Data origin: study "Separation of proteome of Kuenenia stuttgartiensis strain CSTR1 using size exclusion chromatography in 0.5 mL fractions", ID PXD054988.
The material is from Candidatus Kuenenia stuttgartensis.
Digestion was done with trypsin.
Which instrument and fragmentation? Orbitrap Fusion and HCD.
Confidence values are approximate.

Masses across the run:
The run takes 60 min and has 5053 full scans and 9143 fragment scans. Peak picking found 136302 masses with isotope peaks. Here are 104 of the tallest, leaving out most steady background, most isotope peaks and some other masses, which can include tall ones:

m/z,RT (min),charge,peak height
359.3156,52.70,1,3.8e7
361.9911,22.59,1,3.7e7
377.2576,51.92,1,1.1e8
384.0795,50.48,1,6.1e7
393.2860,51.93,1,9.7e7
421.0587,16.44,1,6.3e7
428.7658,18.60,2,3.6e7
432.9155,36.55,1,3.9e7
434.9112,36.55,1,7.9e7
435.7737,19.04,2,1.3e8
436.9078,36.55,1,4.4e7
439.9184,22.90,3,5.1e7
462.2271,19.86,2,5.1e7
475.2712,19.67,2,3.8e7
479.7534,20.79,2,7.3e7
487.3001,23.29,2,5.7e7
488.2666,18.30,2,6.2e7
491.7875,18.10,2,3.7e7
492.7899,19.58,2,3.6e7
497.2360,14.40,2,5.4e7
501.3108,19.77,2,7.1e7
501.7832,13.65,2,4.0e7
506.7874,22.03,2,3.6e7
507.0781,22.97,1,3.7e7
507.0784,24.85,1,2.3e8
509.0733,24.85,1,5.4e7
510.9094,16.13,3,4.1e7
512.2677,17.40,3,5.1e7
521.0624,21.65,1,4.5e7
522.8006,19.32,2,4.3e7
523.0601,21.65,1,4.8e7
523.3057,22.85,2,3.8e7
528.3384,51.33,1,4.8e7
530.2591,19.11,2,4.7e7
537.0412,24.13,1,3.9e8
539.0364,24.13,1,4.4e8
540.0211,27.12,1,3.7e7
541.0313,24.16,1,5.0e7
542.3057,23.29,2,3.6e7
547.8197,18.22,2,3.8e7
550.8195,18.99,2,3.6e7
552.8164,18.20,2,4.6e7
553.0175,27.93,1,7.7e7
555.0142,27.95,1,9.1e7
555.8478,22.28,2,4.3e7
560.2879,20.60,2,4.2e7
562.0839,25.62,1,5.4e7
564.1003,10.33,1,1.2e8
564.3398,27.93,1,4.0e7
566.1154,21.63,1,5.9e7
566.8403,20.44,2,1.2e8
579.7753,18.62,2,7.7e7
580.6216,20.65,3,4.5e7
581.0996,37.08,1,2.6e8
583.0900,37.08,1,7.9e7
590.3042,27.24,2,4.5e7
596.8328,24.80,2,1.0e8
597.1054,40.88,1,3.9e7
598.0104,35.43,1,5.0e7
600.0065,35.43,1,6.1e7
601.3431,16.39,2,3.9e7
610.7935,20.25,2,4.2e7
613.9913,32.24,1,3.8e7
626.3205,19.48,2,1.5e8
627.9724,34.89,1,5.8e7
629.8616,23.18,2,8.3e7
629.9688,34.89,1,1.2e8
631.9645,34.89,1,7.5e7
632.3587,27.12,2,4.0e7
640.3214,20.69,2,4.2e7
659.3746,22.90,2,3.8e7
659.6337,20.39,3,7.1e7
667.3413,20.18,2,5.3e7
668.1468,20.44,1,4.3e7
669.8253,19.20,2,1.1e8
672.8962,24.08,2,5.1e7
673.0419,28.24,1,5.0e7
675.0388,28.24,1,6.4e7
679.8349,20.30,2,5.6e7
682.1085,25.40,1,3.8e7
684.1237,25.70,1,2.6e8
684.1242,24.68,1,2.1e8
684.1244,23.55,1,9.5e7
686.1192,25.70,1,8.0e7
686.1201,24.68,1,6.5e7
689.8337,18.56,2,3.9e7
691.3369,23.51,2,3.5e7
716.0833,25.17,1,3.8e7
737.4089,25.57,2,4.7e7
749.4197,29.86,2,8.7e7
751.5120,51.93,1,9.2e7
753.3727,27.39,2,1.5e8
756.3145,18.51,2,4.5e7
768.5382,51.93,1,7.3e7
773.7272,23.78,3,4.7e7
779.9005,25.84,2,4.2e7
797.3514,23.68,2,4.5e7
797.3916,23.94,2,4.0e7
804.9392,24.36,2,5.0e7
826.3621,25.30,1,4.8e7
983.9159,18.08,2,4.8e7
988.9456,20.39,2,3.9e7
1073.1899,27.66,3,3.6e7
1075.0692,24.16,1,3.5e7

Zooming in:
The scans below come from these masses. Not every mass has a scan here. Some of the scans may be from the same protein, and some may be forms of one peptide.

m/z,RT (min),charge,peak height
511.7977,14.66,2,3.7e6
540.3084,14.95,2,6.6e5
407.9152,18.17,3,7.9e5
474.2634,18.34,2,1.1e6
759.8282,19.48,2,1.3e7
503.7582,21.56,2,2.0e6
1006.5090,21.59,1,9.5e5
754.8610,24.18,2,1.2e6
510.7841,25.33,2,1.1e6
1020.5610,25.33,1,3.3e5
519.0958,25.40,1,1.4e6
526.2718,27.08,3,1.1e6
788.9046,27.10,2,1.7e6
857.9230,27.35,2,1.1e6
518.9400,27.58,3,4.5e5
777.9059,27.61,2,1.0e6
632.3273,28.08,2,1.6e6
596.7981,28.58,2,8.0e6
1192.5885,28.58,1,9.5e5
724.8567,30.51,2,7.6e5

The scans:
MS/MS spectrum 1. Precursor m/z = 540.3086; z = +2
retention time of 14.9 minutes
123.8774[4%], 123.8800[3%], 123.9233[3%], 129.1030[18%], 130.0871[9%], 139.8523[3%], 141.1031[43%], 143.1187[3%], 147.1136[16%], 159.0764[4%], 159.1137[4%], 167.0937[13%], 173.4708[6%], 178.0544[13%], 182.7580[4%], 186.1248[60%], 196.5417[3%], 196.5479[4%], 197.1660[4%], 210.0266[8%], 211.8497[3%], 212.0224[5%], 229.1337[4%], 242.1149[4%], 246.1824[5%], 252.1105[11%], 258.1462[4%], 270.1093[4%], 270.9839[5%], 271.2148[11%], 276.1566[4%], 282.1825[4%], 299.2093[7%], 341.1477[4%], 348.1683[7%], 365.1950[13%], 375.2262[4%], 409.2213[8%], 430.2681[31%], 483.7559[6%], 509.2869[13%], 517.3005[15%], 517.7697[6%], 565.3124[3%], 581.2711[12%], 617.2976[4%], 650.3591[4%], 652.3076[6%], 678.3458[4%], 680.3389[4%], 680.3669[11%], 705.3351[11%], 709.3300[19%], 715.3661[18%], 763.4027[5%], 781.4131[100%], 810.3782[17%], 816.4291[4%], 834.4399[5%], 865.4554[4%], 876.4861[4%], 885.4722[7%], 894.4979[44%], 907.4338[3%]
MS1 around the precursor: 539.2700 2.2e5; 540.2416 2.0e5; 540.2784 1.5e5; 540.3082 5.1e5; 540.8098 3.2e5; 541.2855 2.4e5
Ion assignments:
m/z 147.1136: y1 +K
m/z 246.1824: y2 +V
m/z 430.2681: y4 +PS
m/z 517.3005: y5 +S
m/z 680.3669: y6 +Y
m/z 781.4131: y7 +T
m/z 894.4979: y8 +I
m/z 186.1248: b1 +(+57.02)-K
m/z 299.2093: b2 +I
m/z 650.3591: b5 +TYS
m/z 834.4399: b7 +PS
m/z 129.1030: y1-18
m/z 130.0871: y1-17
m/z 763.4027: y7-18
m/z 876.4861: y8-18
m/z 282.1825: b2-17
m/z 816.4291: b7-18
m/z 271.2148: a2
Proposed peptide: (+57.02)-KITYSPSVK - moderate or K(+57.02)ITYSPSVK - very low
Positional isomers that this scan does not fully resolve.

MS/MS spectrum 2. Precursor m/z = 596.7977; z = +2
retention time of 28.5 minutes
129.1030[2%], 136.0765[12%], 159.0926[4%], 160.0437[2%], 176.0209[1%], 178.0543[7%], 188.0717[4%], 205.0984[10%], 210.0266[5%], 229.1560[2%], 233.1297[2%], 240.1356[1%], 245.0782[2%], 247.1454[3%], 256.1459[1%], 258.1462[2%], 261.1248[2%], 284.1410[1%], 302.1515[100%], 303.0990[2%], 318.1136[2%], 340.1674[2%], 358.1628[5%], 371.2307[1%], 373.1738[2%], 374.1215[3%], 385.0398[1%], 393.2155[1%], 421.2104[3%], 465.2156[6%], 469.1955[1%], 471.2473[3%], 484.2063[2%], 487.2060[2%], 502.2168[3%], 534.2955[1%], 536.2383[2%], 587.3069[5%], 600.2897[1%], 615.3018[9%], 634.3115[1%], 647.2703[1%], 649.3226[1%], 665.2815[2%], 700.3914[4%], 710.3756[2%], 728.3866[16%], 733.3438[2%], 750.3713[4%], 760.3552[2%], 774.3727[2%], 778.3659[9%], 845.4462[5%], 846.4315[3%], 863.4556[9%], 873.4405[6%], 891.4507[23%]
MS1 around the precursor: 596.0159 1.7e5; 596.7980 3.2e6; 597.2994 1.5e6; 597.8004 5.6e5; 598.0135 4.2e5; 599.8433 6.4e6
Ion assignments:
m/z 205.0984: y1 +W
m/z 302.1515: y2 +P
m/z 465.2156: y3 +Y
m/z 258.1462: b2 +KE
m/z 373.1738: b3 +D
m/z 502.2168: b4 +E
m/z 615.3018: b5 +I
m/z 728.3866: b6 +L
m/z 891.4507: b7 +Y
m/z 284.1410: y2-18
m/z 240.1356: b2-18
m/z 484.2063: b4-18
m/z 710.3756: b6-18
m/z 873.4405: b7-18
m/z 587.3069: a5
m/z 700.3914: a6
m/z 863.4556: a7
m/z 233.1297: int YP-28
m/z 245.0782: int ED
m/z 261.1248: int YP
m/z 358.1628: int DEI
m/z 374.1215: int EDE
m/z 471.2473: int DEIL
m/z 487.2060: int EDEI
m/z 136.0765: imm Y
m/z 159.0926: imm W
Proposed peptide: KEDEILYPW - very high

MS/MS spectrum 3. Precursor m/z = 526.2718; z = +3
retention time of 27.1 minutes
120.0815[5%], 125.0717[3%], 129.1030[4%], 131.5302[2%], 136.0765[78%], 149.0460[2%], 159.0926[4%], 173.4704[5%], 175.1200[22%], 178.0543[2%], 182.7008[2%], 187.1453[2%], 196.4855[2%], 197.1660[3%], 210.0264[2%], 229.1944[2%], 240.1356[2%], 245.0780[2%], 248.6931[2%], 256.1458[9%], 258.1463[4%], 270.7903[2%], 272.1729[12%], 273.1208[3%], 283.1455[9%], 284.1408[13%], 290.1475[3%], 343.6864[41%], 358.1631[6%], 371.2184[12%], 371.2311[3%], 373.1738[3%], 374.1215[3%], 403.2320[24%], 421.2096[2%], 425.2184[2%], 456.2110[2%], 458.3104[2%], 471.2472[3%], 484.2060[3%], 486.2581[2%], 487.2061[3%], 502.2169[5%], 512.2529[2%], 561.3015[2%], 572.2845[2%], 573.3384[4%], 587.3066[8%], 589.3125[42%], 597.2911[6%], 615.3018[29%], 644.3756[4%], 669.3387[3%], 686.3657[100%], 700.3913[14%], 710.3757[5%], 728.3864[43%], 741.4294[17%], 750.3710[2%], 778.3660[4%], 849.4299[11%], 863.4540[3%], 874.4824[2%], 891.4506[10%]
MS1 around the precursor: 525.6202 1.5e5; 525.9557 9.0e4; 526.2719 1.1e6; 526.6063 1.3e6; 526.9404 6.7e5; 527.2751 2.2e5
Relative to scan 2, the neutral mass is about 384.21 Da heavier. Recurring here: scan 2's b2, b3, b4, b5, b6 and b7. Moved by the same mass: scan 2's y1 to 589.3125 (y4 here), y2 to 686.3657 (y5 here), y3 to 849.4299 (y6 here).
Ion assignments:
m/z 175.1200: y1 +R
m/z 290.1475: y2 +D
m/z 403.2320: y3 +I
m/z 589.3125: y4 +W
m/z 686.3657: y5 +P
m/z 343.6864: y5^2+
m/z 849.4299: y6 +Y
m/z 425.2184: y6^2+
m/z 258.1463: b2 +KE
m/z 373.1738: b3 +D
m/z 502.2169: b4 +E
m/z 615.3018: b5 +I
m/z 728.3864: b6 +L
m/z 891.4506: b7 +Y
m/z 273.1208: y2-17
m/z 572.2845: y4-17
m/z 669.3387: y5-17
m/z 240.1356: b2-18
m/z 484.2060: b4-18
m/z 597.2911: b5-18
m/z 710.3757: b6-18
m/z 587.3066: a5
m/z 700.3913: a6
m/z 863.4540: a7
m/z 245.0780: int ED
m/z 256.1458: int PW-28
m/z 284.1408: int PW
m/z 358.1631: int DEI
m/z 374.1215: int EDE
m/z 471.2472: int DEIL
m/z 487.2061: int EDEI
m/z 512.2529: int PWID
m/z 136.0765: imm Y
m/z 159.0926: imm W
Proposed peptide: KEDEILYPWIDR - very high

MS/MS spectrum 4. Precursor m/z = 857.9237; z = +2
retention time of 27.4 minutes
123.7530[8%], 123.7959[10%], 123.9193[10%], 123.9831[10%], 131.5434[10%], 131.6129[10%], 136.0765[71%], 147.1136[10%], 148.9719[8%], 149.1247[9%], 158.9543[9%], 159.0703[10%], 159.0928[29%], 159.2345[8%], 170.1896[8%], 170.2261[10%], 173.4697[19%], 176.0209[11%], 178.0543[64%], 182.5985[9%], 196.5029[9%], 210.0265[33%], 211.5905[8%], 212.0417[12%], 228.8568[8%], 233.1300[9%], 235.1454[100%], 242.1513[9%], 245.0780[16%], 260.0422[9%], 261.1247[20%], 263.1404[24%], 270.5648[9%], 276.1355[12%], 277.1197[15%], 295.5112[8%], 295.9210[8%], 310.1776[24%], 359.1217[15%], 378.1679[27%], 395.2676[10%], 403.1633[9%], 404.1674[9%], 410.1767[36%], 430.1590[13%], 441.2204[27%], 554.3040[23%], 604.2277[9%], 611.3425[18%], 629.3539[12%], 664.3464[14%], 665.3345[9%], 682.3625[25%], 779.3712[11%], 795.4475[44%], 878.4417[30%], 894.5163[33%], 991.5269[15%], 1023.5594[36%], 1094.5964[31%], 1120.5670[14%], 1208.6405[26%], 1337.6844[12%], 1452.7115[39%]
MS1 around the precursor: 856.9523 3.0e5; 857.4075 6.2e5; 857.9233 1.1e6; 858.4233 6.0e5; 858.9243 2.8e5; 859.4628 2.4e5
Ion assignments:
m/z 147.1136: y1 +K
m/z 310.1776: y2 +Y
m/z 441.2204: y3 +M
m/z 554.3040: y4 +I
m/z 682.3625: y5 +Q
m/z 795.4475: y6 +I
m/z 894.5163: y7 +V
m/z 1023.5594: y8 +E
m/z 1094.5964: y9 +A
m/z 1208.6405: y10 +N
m/z 1337.6844: y11 +E
m/z 1452.7115: y12 +D
m/z 263.1404: b2 +YV
m/z 378.1679: b3 +D
m/z 665.3345: y5-17
m/z 604.2277: b5-17
m/z 235.1454: a2
m/z 242.1513: int IQ
m/z 245.0780: int DE
m/z 359.1217: int DEN
m/z 430.1590: int DENA
m/z 136.0765: imm Y
Proposed peptide: YVDENAEVIQIMYK - very high

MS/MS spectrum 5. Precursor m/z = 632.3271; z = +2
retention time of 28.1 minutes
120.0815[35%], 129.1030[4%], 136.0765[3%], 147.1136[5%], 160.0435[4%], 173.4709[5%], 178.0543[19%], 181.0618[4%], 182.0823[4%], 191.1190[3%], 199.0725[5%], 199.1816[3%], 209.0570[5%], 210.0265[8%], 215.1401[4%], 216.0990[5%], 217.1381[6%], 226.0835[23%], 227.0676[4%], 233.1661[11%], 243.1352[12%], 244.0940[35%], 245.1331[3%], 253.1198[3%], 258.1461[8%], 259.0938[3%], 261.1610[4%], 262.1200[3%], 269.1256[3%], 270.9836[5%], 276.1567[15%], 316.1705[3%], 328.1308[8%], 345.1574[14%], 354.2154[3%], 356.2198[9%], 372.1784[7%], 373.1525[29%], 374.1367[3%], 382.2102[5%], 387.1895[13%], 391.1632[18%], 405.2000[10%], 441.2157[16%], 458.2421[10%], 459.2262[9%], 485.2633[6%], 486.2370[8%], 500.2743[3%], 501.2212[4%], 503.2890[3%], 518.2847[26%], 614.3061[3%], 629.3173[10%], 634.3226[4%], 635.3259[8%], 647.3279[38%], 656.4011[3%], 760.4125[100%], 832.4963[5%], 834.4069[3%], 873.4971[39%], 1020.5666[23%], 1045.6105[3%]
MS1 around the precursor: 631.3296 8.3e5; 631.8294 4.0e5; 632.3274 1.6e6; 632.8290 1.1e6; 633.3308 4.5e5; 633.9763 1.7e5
Ion assignments:
m/z 147.1136: y1 +K
m/z 276.1567: y2 +E
m/z 405.2000: y3 +E
m/z 518.2847: y4 +L
m/z 647.3279: y5 +E
m/z 760.4125: y6 +I
m/z 873.4971: y7 +I
m/z 1020.5666: y8 +F
m/z 244.0940: b2 +EN
m/z 391.1632: b3 +F
m/z 129.1030: y1-18
m/z 258.1461: y2-18
m/z 387.1895: y3-18
m/z 500.2743: y4-18
m/z 629.3173: y5-18
m/z 226.0835: b2-18
m/z 227.0676: b2-17
m/z 373.1525: b3-18
m/z 374.1367: b3-17
m/z 486.2370: b4-18
m/z 216.0990: a2
m/z 215.1401: int IE-28
m/z 233.1661: int FI-28
m/z 243.1352: int IE
m/z 259.0938: int EE
m/z 261.1610: int FI
m/z 262.1200: int NF
m/z 356.2198: int IIE
m/z 372.1784: int ELE
m/z 485.2633: int IELE
m/z 501.2212: int ELEE
m/z 503.2890: int FIIE
m/z 120.0815: imm F
Proposed peptide: ENFIIELEEK - very high

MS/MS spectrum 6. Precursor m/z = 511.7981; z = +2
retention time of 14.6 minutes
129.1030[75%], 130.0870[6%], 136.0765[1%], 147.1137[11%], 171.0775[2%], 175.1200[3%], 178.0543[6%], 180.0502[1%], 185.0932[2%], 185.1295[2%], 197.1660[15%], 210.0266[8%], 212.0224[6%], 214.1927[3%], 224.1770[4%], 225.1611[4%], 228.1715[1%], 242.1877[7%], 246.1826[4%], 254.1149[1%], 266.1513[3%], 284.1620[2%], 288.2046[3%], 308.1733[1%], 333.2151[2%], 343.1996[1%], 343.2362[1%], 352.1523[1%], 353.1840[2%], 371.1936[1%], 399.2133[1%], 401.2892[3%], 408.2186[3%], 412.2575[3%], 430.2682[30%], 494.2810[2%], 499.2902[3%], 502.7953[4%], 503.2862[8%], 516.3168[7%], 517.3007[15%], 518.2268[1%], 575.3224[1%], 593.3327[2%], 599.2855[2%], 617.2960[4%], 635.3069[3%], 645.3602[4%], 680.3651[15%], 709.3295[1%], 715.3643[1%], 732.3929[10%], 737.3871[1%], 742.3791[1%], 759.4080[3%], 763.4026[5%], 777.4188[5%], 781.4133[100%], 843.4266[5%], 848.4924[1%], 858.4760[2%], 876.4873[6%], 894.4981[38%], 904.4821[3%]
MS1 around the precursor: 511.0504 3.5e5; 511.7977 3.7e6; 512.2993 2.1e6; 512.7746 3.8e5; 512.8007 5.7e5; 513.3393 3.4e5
Ion assignments:
m/z 147.1137: y1 +K
m/z 246.1826: y2 +V
m/z 333.2151: y3 +S
m/z 430.2682: y4 +P
m/z 517.3007: y5 +S
m/z 680.3651: y6 +Y
m/z 781.4133: y7 +T
m/z 894.4981: y8 +I
m/z 242.1877: b2 +KI
m/z 343.2362: b3 +T
m/z 593.3327: b5 +YS
m/z 777.4188: b7 +PS
m/z 876.4873: b8 +V
m/z 129.1030: y1-18
m/z 130.0870: y1-17
m/z 228.1715: y2-18
m/z 412.2575: y4-18
m/z 499.2902: y5-18
m/z 763.4026: y7-18
m/z 224.1770: b2-18
m/z 225.1611: b2-17
m/z 575.3224: b5-18
m/z 759.4080: b7-18
m/z 858.4760: b8-18
m/z 214.1927: a2
m/z 848.4924: a8
m/z 502.7953: p-18^2+
m/z 503.2862: p-17^2+
m/z 185.0932: int SP
m/z 266.1513: int PSV-18
m/z 284.1620: int PSV
m/z 352.1523: int TYS
m/z 371.1936: int SPSV
m/z 136.0765: imm Y
Proposed peptide: KITYSPSVK - very high

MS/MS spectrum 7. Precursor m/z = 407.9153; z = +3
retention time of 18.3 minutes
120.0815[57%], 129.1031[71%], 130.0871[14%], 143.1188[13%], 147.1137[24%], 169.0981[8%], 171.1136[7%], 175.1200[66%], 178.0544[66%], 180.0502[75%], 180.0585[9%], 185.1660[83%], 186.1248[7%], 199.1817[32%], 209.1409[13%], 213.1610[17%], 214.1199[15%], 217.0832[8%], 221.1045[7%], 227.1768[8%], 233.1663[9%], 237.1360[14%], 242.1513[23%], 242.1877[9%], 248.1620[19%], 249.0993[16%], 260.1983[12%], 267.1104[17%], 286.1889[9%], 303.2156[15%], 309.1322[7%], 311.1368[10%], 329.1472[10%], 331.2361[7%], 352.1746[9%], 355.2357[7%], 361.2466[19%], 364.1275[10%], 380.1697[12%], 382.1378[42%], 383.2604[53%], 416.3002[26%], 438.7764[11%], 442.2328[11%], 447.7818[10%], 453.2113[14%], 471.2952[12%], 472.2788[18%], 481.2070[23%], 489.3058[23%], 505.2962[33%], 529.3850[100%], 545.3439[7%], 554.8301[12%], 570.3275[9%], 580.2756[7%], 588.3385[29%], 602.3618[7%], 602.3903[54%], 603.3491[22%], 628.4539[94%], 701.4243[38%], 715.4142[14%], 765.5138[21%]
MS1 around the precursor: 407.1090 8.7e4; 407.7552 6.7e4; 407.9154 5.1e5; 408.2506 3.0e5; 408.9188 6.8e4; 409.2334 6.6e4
Ion assignments:
m/z 175.1200: y1 +R
m/z 303.2156: y2 +K
m/z 416.3002: y3 +I
m/z 529.3850: y4 +L
m/z 628.4539: y5 +V
m/z 765.5138: y6 +H
m/z 383.2604: y6^2+
m/z 447.7818: y7^2+ +E
m/z 505.2962: y8^2+ +D
m/z 554.8301: y9^2+ +V
m/z 213.1610: b2 +LV
m/z 286.1889: y2-17
m/z 438.7764: y7-18^2+
m/z 185.1660: a2
m/z 364.1275: int DEH-18
m/z 382.1378: int DEH
m/z 481.2070: int VDEH
Proposed peptide: LVDEHVLIKR - very high

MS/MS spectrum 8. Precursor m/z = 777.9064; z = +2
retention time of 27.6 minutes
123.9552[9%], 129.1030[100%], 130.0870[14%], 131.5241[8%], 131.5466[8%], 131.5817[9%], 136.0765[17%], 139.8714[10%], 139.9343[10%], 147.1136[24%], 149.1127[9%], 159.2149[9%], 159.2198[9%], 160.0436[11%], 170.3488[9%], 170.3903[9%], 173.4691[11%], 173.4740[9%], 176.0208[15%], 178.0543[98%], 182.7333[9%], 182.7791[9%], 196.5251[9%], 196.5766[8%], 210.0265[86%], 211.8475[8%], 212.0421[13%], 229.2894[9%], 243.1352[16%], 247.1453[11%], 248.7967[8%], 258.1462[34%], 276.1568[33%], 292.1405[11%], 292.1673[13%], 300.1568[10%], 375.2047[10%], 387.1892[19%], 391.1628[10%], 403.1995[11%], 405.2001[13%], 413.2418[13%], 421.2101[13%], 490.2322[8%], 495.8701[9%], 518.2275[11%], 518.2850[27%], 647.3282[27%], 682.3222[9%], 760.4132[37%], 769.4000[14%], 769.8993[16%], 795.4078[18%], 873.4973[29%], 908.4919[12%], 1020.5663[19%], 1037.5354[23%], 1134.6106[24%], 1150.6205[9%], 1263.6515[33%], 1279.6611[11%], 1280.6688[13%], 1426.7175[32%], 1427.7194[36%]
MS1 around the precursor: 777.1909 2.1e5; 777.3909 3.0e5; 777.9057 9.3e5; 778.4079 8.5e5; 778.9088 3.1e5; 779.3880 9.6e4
Compared with scan 5, this peptide measures about 291.16 Da heavier. Shared peaks include scan 5's y1, y2, y3, y4, y5, y6, y7 and y8. Moved by the same mass: scan 5's b3 to 682.3222 (b5 here).
Ion assignments:
m/z 147.1136: y1 +K
m/z 276.1568: y2 +E
m/z 405.2001: y3 +E
m/z 518.2850: y4 +L
m/z 647.3282: y5 +E
m/z 760.4132: y6 +I
m/z 873.4973: y7 +I
m/z 1020.5663: y8 +F
m/z 1134.6106: y9 +N
m/z 1263.6515: y10 +E
m/z 1426.7175: y11 +Y
m/z 292.1673: b2 +KY
m/z 421.2101: b3 +E
m/z 682.3222: b5 +NF
m/z 795.4078: b6 +I
m/z 908.4919: b7 +I
m/z 1037.5354: b8 +E
m/z 1150.6205: b9 +L
m/z 1279.6611: b10 +E
m/z 129.1030: y1-18
m/z 130.0870: y1-17
m/z 258.1462: y2-18
m/z 387.1892: y3-18
m/z 403.1995: b3-18
m/z 518.2275: b4-17
m/z 769.4000: p-17^2+
m/z 243.1352: int IE
m/z 375.2047: int NFI
m/z 391.1628: int ENF
m/z 136.0765: imm Y
m/z 769.8993: p-17^2+ isotope
m/z 1280.6688: b10 isotope
m/z 1427.7194: y11 isotope
Proposed peptide: KYENFIIELEEK - very high

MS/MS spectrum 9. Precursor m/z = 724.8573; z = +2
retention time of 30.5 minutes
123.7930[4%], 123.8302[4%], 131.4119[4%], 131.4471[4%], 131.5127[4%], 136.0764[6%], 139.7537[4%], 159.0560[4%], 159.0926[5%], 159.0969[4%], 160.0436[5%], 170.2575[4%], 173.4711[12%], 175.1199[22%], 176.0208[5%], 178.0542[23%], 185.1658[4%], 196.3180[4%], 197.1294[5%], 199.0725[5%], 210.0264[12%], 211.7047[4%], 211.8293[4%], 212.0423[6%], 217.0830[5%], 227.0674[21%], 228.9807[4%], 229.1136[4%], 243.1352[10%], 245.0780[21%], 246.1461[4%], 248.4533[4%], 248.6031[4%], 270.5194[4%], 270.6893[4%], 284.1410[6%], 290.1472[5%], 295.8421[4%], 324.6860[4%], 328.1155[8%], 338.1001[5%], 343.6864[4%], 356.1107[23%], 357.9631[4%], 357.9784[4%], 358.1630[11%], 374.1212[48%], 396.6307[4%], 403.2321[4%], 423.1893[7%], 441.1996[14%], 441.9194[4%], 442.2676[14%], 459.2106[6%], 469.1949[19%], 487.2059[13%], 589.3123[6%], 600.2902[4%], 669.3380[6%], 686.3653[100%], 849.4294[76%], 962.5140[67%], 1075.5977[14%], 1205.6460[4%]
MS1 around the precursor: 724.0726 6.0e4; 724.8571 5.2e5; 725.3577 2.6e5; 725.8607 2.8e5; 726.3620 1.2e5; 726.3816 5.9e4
Compared with scan 3, this peptide measures about 128.09 Da lighter. Recurring here: scan 3's y1, y2, y3, y4, y5, y5^2+ and y6. Shifted by that mass: scan 3's b3 to 245.0780 (b2 here), b4 to 374.1212 (b3 here), b5 to 487.2059 (b4 here), b6 to 600.2902 (b5 here).
Ion assignments:
m/z 175.1199: y1 +R
m/z 290.1472: y2 +D
m/z 403.2321: y3 +I
m/z 589.3123: y4 +W
m/z 686.3653: y5 +P
m/z 343.6864: y5^2+
m/z 849.4294: y6 +Y
m/z 962.5140: y7 +L
m/z 1075.5977: y8 +I
m/z 245.0780: b2 +ED
m/z 374.1212: b3 +E
m/z 487.2059: b4 +I
m/z 600.2902: b5 +L
m/z 669.3380: y5-17
m/z 227.0674: b2-18
m/z 356.1107: b3-18
m/z 469.1949: b4-18
m/z 217.0830: a2
m/z 459.2106: a4
m/z 243.1352: int EI
m/z 284.1410: int PW
m/z 358.1630: int DEI
m/z 136.0764: imm Y
m/z 159.0926: imm W
Proposed peptide: EDEILYPWIDR - very high

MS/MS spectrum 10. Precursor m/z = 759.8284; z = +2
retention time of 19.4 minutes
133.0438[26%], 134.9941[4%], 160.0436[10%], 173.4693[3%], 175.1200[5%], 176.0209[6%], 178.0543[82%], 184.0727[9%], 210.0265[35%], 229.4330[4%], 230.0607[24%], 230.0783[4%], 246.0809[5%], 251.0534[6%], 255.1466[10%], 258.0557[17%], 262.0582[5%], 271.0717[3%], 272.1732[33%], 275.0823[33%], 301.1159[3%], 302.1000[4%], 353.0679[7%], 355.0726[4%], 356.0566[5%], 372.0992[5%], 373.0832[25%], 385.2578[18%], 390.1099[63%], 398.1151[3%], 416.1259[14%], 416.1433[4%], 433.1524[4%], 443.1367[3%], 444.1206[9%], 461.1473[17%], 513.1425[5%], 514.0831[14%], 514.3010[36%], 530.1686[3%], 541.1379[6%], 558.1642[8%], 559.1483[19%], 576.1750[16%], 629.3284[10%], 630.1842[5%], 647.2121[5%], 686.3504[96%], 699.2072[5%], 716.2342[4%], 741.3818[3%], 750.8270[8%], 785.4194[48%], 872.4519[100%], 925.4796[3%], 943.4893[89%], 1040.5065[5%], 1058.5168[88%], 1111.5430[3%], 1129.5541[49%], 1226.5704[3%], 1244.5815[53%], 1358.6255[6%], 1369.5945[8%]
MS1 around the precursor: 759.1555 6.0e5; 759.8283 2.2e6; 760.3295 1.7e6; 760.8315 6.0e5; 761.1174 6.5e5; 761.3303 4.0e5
Ion assignments:
m/z 175.1200: y1 +R
m/z 272.1732: y2 +P
m/z 385.2578: y3 +L
m/z 514.3010: y4 +E
m/z 629.3284: y5 +D
m/z 686.3504: y6 +G
m/z 785.4194: y7 +V
m/z 872.4519: y8 +S
m/z 943.4893: y9 +A
m/z 1058.5168: y10 +D
m/z 1129.5541: y11 +A
m/z 1244.5815: y12 +D
m/z 1358.6255: y13 +N
m/z 275.0823: b2 +C(+57.02)N
m/z 390.1099: b3 +D
m/z 461.1473: b4 +A
m/z 576.1750: b5 +D
m/z 647.2121: b6 +A
m/z 255.1466: y2-17
m/z 925.4796: y9-18
m/z 1040.5065: y10-18
m/z 1111.5430: y11-18
m/z 1226.5704: y12-18
m/z 258.0557: b2-17
m/z 372.0992: b3-18
m/z 373.0832: b3-17
m/z 443.1367: b4-18
m/z 444.1206: b4-17
m/z 558.1642: b5-18
m/z 559.1483: b5-17
m/z 630.1842: b6-17
m/z 716.2342: b7-18
m/z 133.0438: a1
m/z 433.1524: a4
m/z 750.8270: p-18^2+
m/z 230.0783: int ND
m/z 301.1159: int NDA
m/z 302.1000: int DAD
m/z 416.1433: int NDAD
Proposed peptide: C(+57.02)NDADASVGDELPR - very high

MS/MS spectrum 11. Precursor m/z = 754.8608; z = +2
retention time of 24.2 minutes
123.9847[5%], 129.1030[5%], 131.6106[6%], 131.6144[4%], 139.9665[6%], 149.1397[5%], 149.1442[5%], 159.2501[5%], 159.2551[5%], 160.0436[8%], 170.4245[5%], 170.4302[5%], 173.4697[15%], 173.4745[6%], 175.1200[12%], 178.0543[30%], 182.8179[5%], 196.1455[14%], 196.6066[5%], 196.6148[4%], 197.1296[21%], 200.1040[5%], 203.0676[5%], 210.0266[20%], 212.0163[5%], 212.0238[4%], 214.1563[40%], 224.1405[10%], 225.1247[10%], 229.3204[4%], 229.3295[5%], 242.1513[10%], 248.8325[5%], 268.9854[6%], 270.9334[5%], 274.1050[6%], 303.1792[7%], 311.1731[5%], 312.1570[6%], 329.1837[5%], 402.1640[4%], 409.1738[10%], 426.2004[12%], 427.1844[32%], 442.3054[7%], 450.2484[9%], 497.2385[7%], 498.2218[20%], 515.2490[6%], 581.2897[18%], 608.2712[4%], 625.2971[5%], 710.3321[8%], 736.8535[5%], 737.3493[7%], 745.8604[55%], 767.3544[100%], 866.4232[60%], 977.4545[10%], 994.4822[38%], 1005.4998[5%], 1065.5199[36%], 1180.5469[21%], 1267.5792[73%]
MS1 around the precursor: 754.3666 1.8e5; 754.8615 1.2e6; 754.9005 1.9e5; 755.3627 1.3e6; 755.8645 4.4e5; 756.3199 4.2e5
Ion assignments:
m/z 175.1200: y1 +R
m/z 303.1792: y2 +Q
m/z 450.2484: y3 +F
m/z 581.2897: y4 +M
m/z 710.3321: y5 +E
m/z 767.3544: y6 +G
m/z 866.4232: y7 +V
m/z 994.4822: y8 +Q
m/z 1065.5199: y9 +A
m/z 1180.5469: y10 +D
m/z 1267.5792: y11 +S
m/z 242.1513: b2 +QL
m/z 329.1837: b3 +S
m/z 515.2490: b5 +DA
m/z 977.4545: y8-17
m/z 224.1405: b2-18
m/z 225.1247: b2-17
m/z 311.1731: b3-18
m/z 312.1570: b3-17
m/z 426.2004: b4-18
m/z 427.1844: b4-17
m/z 497.2385: b5-18
m/z 498.2218: b5-17
m/z 625.2971: b6-18
m/z 214.1563: a2
m/z 745.8604: p-18^2+
m/z 200.1040: int AQ
m/z 203.0676: int SD
m/z 274.1050: int SDA
m/z 402.1640: int SDAQ
Proposed peptide: QLSDAQVGEMFQR - very high

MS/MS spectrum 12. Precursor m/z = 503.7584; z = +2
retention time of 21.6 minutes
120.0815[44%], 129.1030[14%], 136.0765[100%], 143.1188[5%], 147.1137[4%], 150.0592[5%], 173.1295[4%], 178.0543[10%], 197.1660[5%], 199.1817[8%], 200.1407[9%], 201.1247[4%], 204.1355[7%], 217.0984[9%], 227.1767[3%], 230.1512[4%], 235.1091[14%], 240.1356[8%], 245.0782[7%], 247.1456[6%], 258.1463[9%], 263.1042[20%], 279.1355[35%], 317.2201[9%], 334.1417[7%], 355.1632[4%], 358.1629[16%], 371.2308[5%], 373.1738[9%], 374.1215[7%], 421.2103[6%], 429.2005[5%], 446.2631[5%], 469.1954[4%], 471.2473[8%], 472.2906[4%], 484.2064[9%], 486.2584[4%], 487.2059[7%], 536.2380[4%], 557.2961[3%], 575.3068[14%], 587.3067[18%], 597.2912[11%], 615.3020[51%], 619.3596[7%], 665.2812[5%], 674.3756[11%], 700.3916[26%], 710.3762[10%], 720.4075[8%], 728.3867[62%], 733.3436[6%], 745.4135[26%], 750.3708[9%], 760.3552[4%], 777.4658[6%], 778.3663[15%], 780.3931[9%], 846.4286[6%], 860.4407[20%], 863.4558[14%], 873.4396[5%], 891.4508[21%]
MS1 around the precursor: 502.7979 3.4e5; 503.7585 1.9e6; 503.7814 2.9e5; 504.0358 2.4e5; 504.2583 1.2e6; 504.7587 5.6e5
Relative to scan 2, the neutral mass is about 186.08 Da lighter. The peaks in common include that scan's b2, b3, b5, b6 and b7. Shifted by that mass: that scan's y3 to 279.1355 (y2 here).
Ion assignments:
m/z 279.1355: y2 +YP
m/z 258.1463: b2 +KE
m/z 373.1738: b3 +D
m/z 615.3020: b5 +EI
m/z 728.3867: b6 +L
m/z 891.4508: b7 +Y
m/z 240.1356: b2-18
m/z 355.1632: b3-18
m/z 484.2064: b4-18
m/z 597.2912: b5-18
m/z 710.3762: b6-18
m/z 873.4396: b7-18
m/z 230.1512: a2
m/z 587.3067: a5
m/z 700.3916: a6
m/z 863.4558: a7
m/z 199.1817: int IL-28
m/z 227.1767: int IL
m/z 245.0782: int ED
m/z 358.1629: int DEI
m/z 374.1215: int EDE
m/z 471.2473: int DEIL
m/z 487.2059: int EDEI
m/z 136.0765: imm Y
Proposed peptide: KEDEILYP - very high

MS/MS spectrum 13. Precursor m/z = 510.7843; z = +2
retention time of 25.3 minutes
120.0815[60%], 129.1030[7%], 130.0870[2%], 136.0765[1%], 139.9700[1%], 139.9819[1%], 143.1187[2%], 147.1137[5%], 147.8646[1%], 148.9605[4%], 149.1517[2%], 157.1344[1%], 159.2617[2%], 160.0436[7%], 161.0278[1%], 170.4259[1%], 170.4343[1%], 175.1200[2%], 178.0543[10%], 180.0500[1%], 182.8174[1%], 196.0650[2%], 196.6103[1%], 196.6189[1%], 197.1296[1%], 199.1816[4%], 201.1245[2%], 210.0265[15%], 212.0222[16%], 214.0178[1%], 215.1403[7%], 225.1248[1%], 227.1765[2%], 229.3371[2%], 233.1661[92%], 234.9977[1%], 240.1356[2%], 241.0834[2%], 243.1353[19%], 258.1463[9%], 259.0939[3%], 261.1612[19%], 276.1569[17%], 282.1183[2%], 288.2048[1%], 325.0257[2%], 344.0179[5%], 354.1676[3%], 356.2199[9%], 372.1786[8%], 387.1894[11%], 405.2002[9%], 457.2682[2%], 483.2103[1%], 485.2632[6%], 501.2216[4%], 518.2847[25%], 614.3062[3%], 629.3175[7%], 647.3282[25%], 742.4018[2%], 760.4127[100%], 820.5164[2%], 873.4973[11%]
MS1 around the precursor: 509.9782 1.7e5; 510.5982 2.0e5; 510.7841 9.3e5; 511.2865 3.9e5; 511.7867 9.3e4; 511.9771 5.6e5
Relative to scan 5, this peptide measures about 243.09 Da lighter. The peaks in common include scan 5's y1, y2, y3, y4, y5, y6 and y7.
Ion assignments:
m/z 147.1137: y1 +K
m/z 276.1569: y2 +E
m/z 405.2002: y3 +E
m/z 518.2847: y4 +L
m/z 647.3282: y5 +E
m/z 760.4127: y6 +I
m/z 873.4973: y7 +I
m/z 261.1612: b2 +FI
m/z 129.1030: y1-18
m/z 130.0870: y1-17
m/z 258.1463: y2-18
m/z 387.1894: y3-18
m/z 629.3175: y5-18
m/z 742.4018: y6-18
m/z 233.1661: a2
m/z 199.1816: int II-28
m/z 215.1403: int IE-28
m/z 225.1248: int IE-18
m/z 227.1765: int II
m/z 241.0834: int EE-18
m/z 243.1353: int IE
m/z 259.0939: int EE
m/z 354.1676: int ELE-18
m/z 356.2199: int IIE
m/z 372.1786: int ELE
m/z 485.2632: int IELE
m/z 501.2216: int ELEE
m/z 120.0815: imm F
Proposed peptide: FIIELEEK - very high

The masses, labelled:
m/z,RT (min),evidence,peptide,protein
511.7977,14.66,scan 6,KITYSPSVK,Hemerythrin HHE cation binding domain protein (Q1Q7N9)
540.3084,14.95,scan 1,(+57.02)-KITYSPSVK (site uncertain),Hemerythrin HHE cation binding domain protein (Q1Q7N9)
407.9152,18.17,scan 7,LVDEHVLIKR,Hemerythrin HHE cation binding domain protein (Q1Q7N9)
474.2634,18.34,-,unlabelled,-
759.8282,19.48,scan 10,C(+57.02)NDADASVGDELPR,Hemerythrin HHE cation binding domain protein (Q1Q7N9)
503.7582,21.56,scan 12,KEDEILYP,Hemerythrin HHE cation binding domain protein (Q1Q7N9)
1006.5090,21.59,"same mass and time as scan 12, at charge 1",KEDEILYP,Hemerythrin HHE cation binding domain protein (Q1Q7N9)
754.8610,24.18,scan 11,QLSDAQVGEMFQR,Hemerythrin HHE cation binding domain protein (Q1Q7N9)
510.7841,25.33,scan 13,FIIELEEK,Hemerythrin HHE cation binding domain protein (Q1Q7N9)
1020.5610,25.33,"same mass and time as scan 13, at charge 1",FIIELEEK,Hemerythrin HHE cation binding domain protein (Q1Q7N9)
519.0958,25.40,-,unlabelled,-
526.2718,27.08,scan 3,KEDEILYPWIDR,Hemerythrin HHE cation binding domain protein (Q1Q7N9)
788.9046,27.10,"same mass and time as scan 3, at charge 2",KEDEILYPWIDR,Hemerythrin HHE cation binding domain protein (Q1Q7N9)
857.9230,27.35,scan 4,YVDENAEVIQIMYK,Hemerythrin HHE cation binding domain protein (Q1Q7N9)
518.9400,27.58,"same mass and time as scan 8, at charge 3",KYENFIIELEEK,Hemerythrin HHE cation binding domain protein (Q1Q7N9)
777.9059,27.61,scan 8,KYENFIIELEEK,Hemerythrin HHE cation binding domain protein (Q1Q7N9)
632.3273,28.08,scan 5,ENFIIELEEK,Hemerythrin HHE cation binding domain protein (Q1Q7N9)
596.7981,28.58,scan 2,KEDEILYPW,Hemerythrin HHE cation binding domain protein (Q1Q7N9)
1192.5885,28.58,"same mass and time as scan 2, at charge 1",KEDEILYPW,Hemerythrin HHE cation binding domain protein (Q1Q7N9)
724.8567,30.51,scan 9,EDEILYPWIDR,Hemerythrin HHE cation binding domain protein (Q1Q7N9)

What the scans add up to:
- Scans 1, 2, 3, 4, 5, 6, 7, 8, 9, 10, 11, 12 and 13: 12 peptides of Hemerythrin HHE cation binding domain protein (KsCSTR_40340, Q1Q7N9, Kuenenia stuttgartiensis). These scans cover residues 86-94, 96-105, 154-167 and 208-258 of its 265 residues.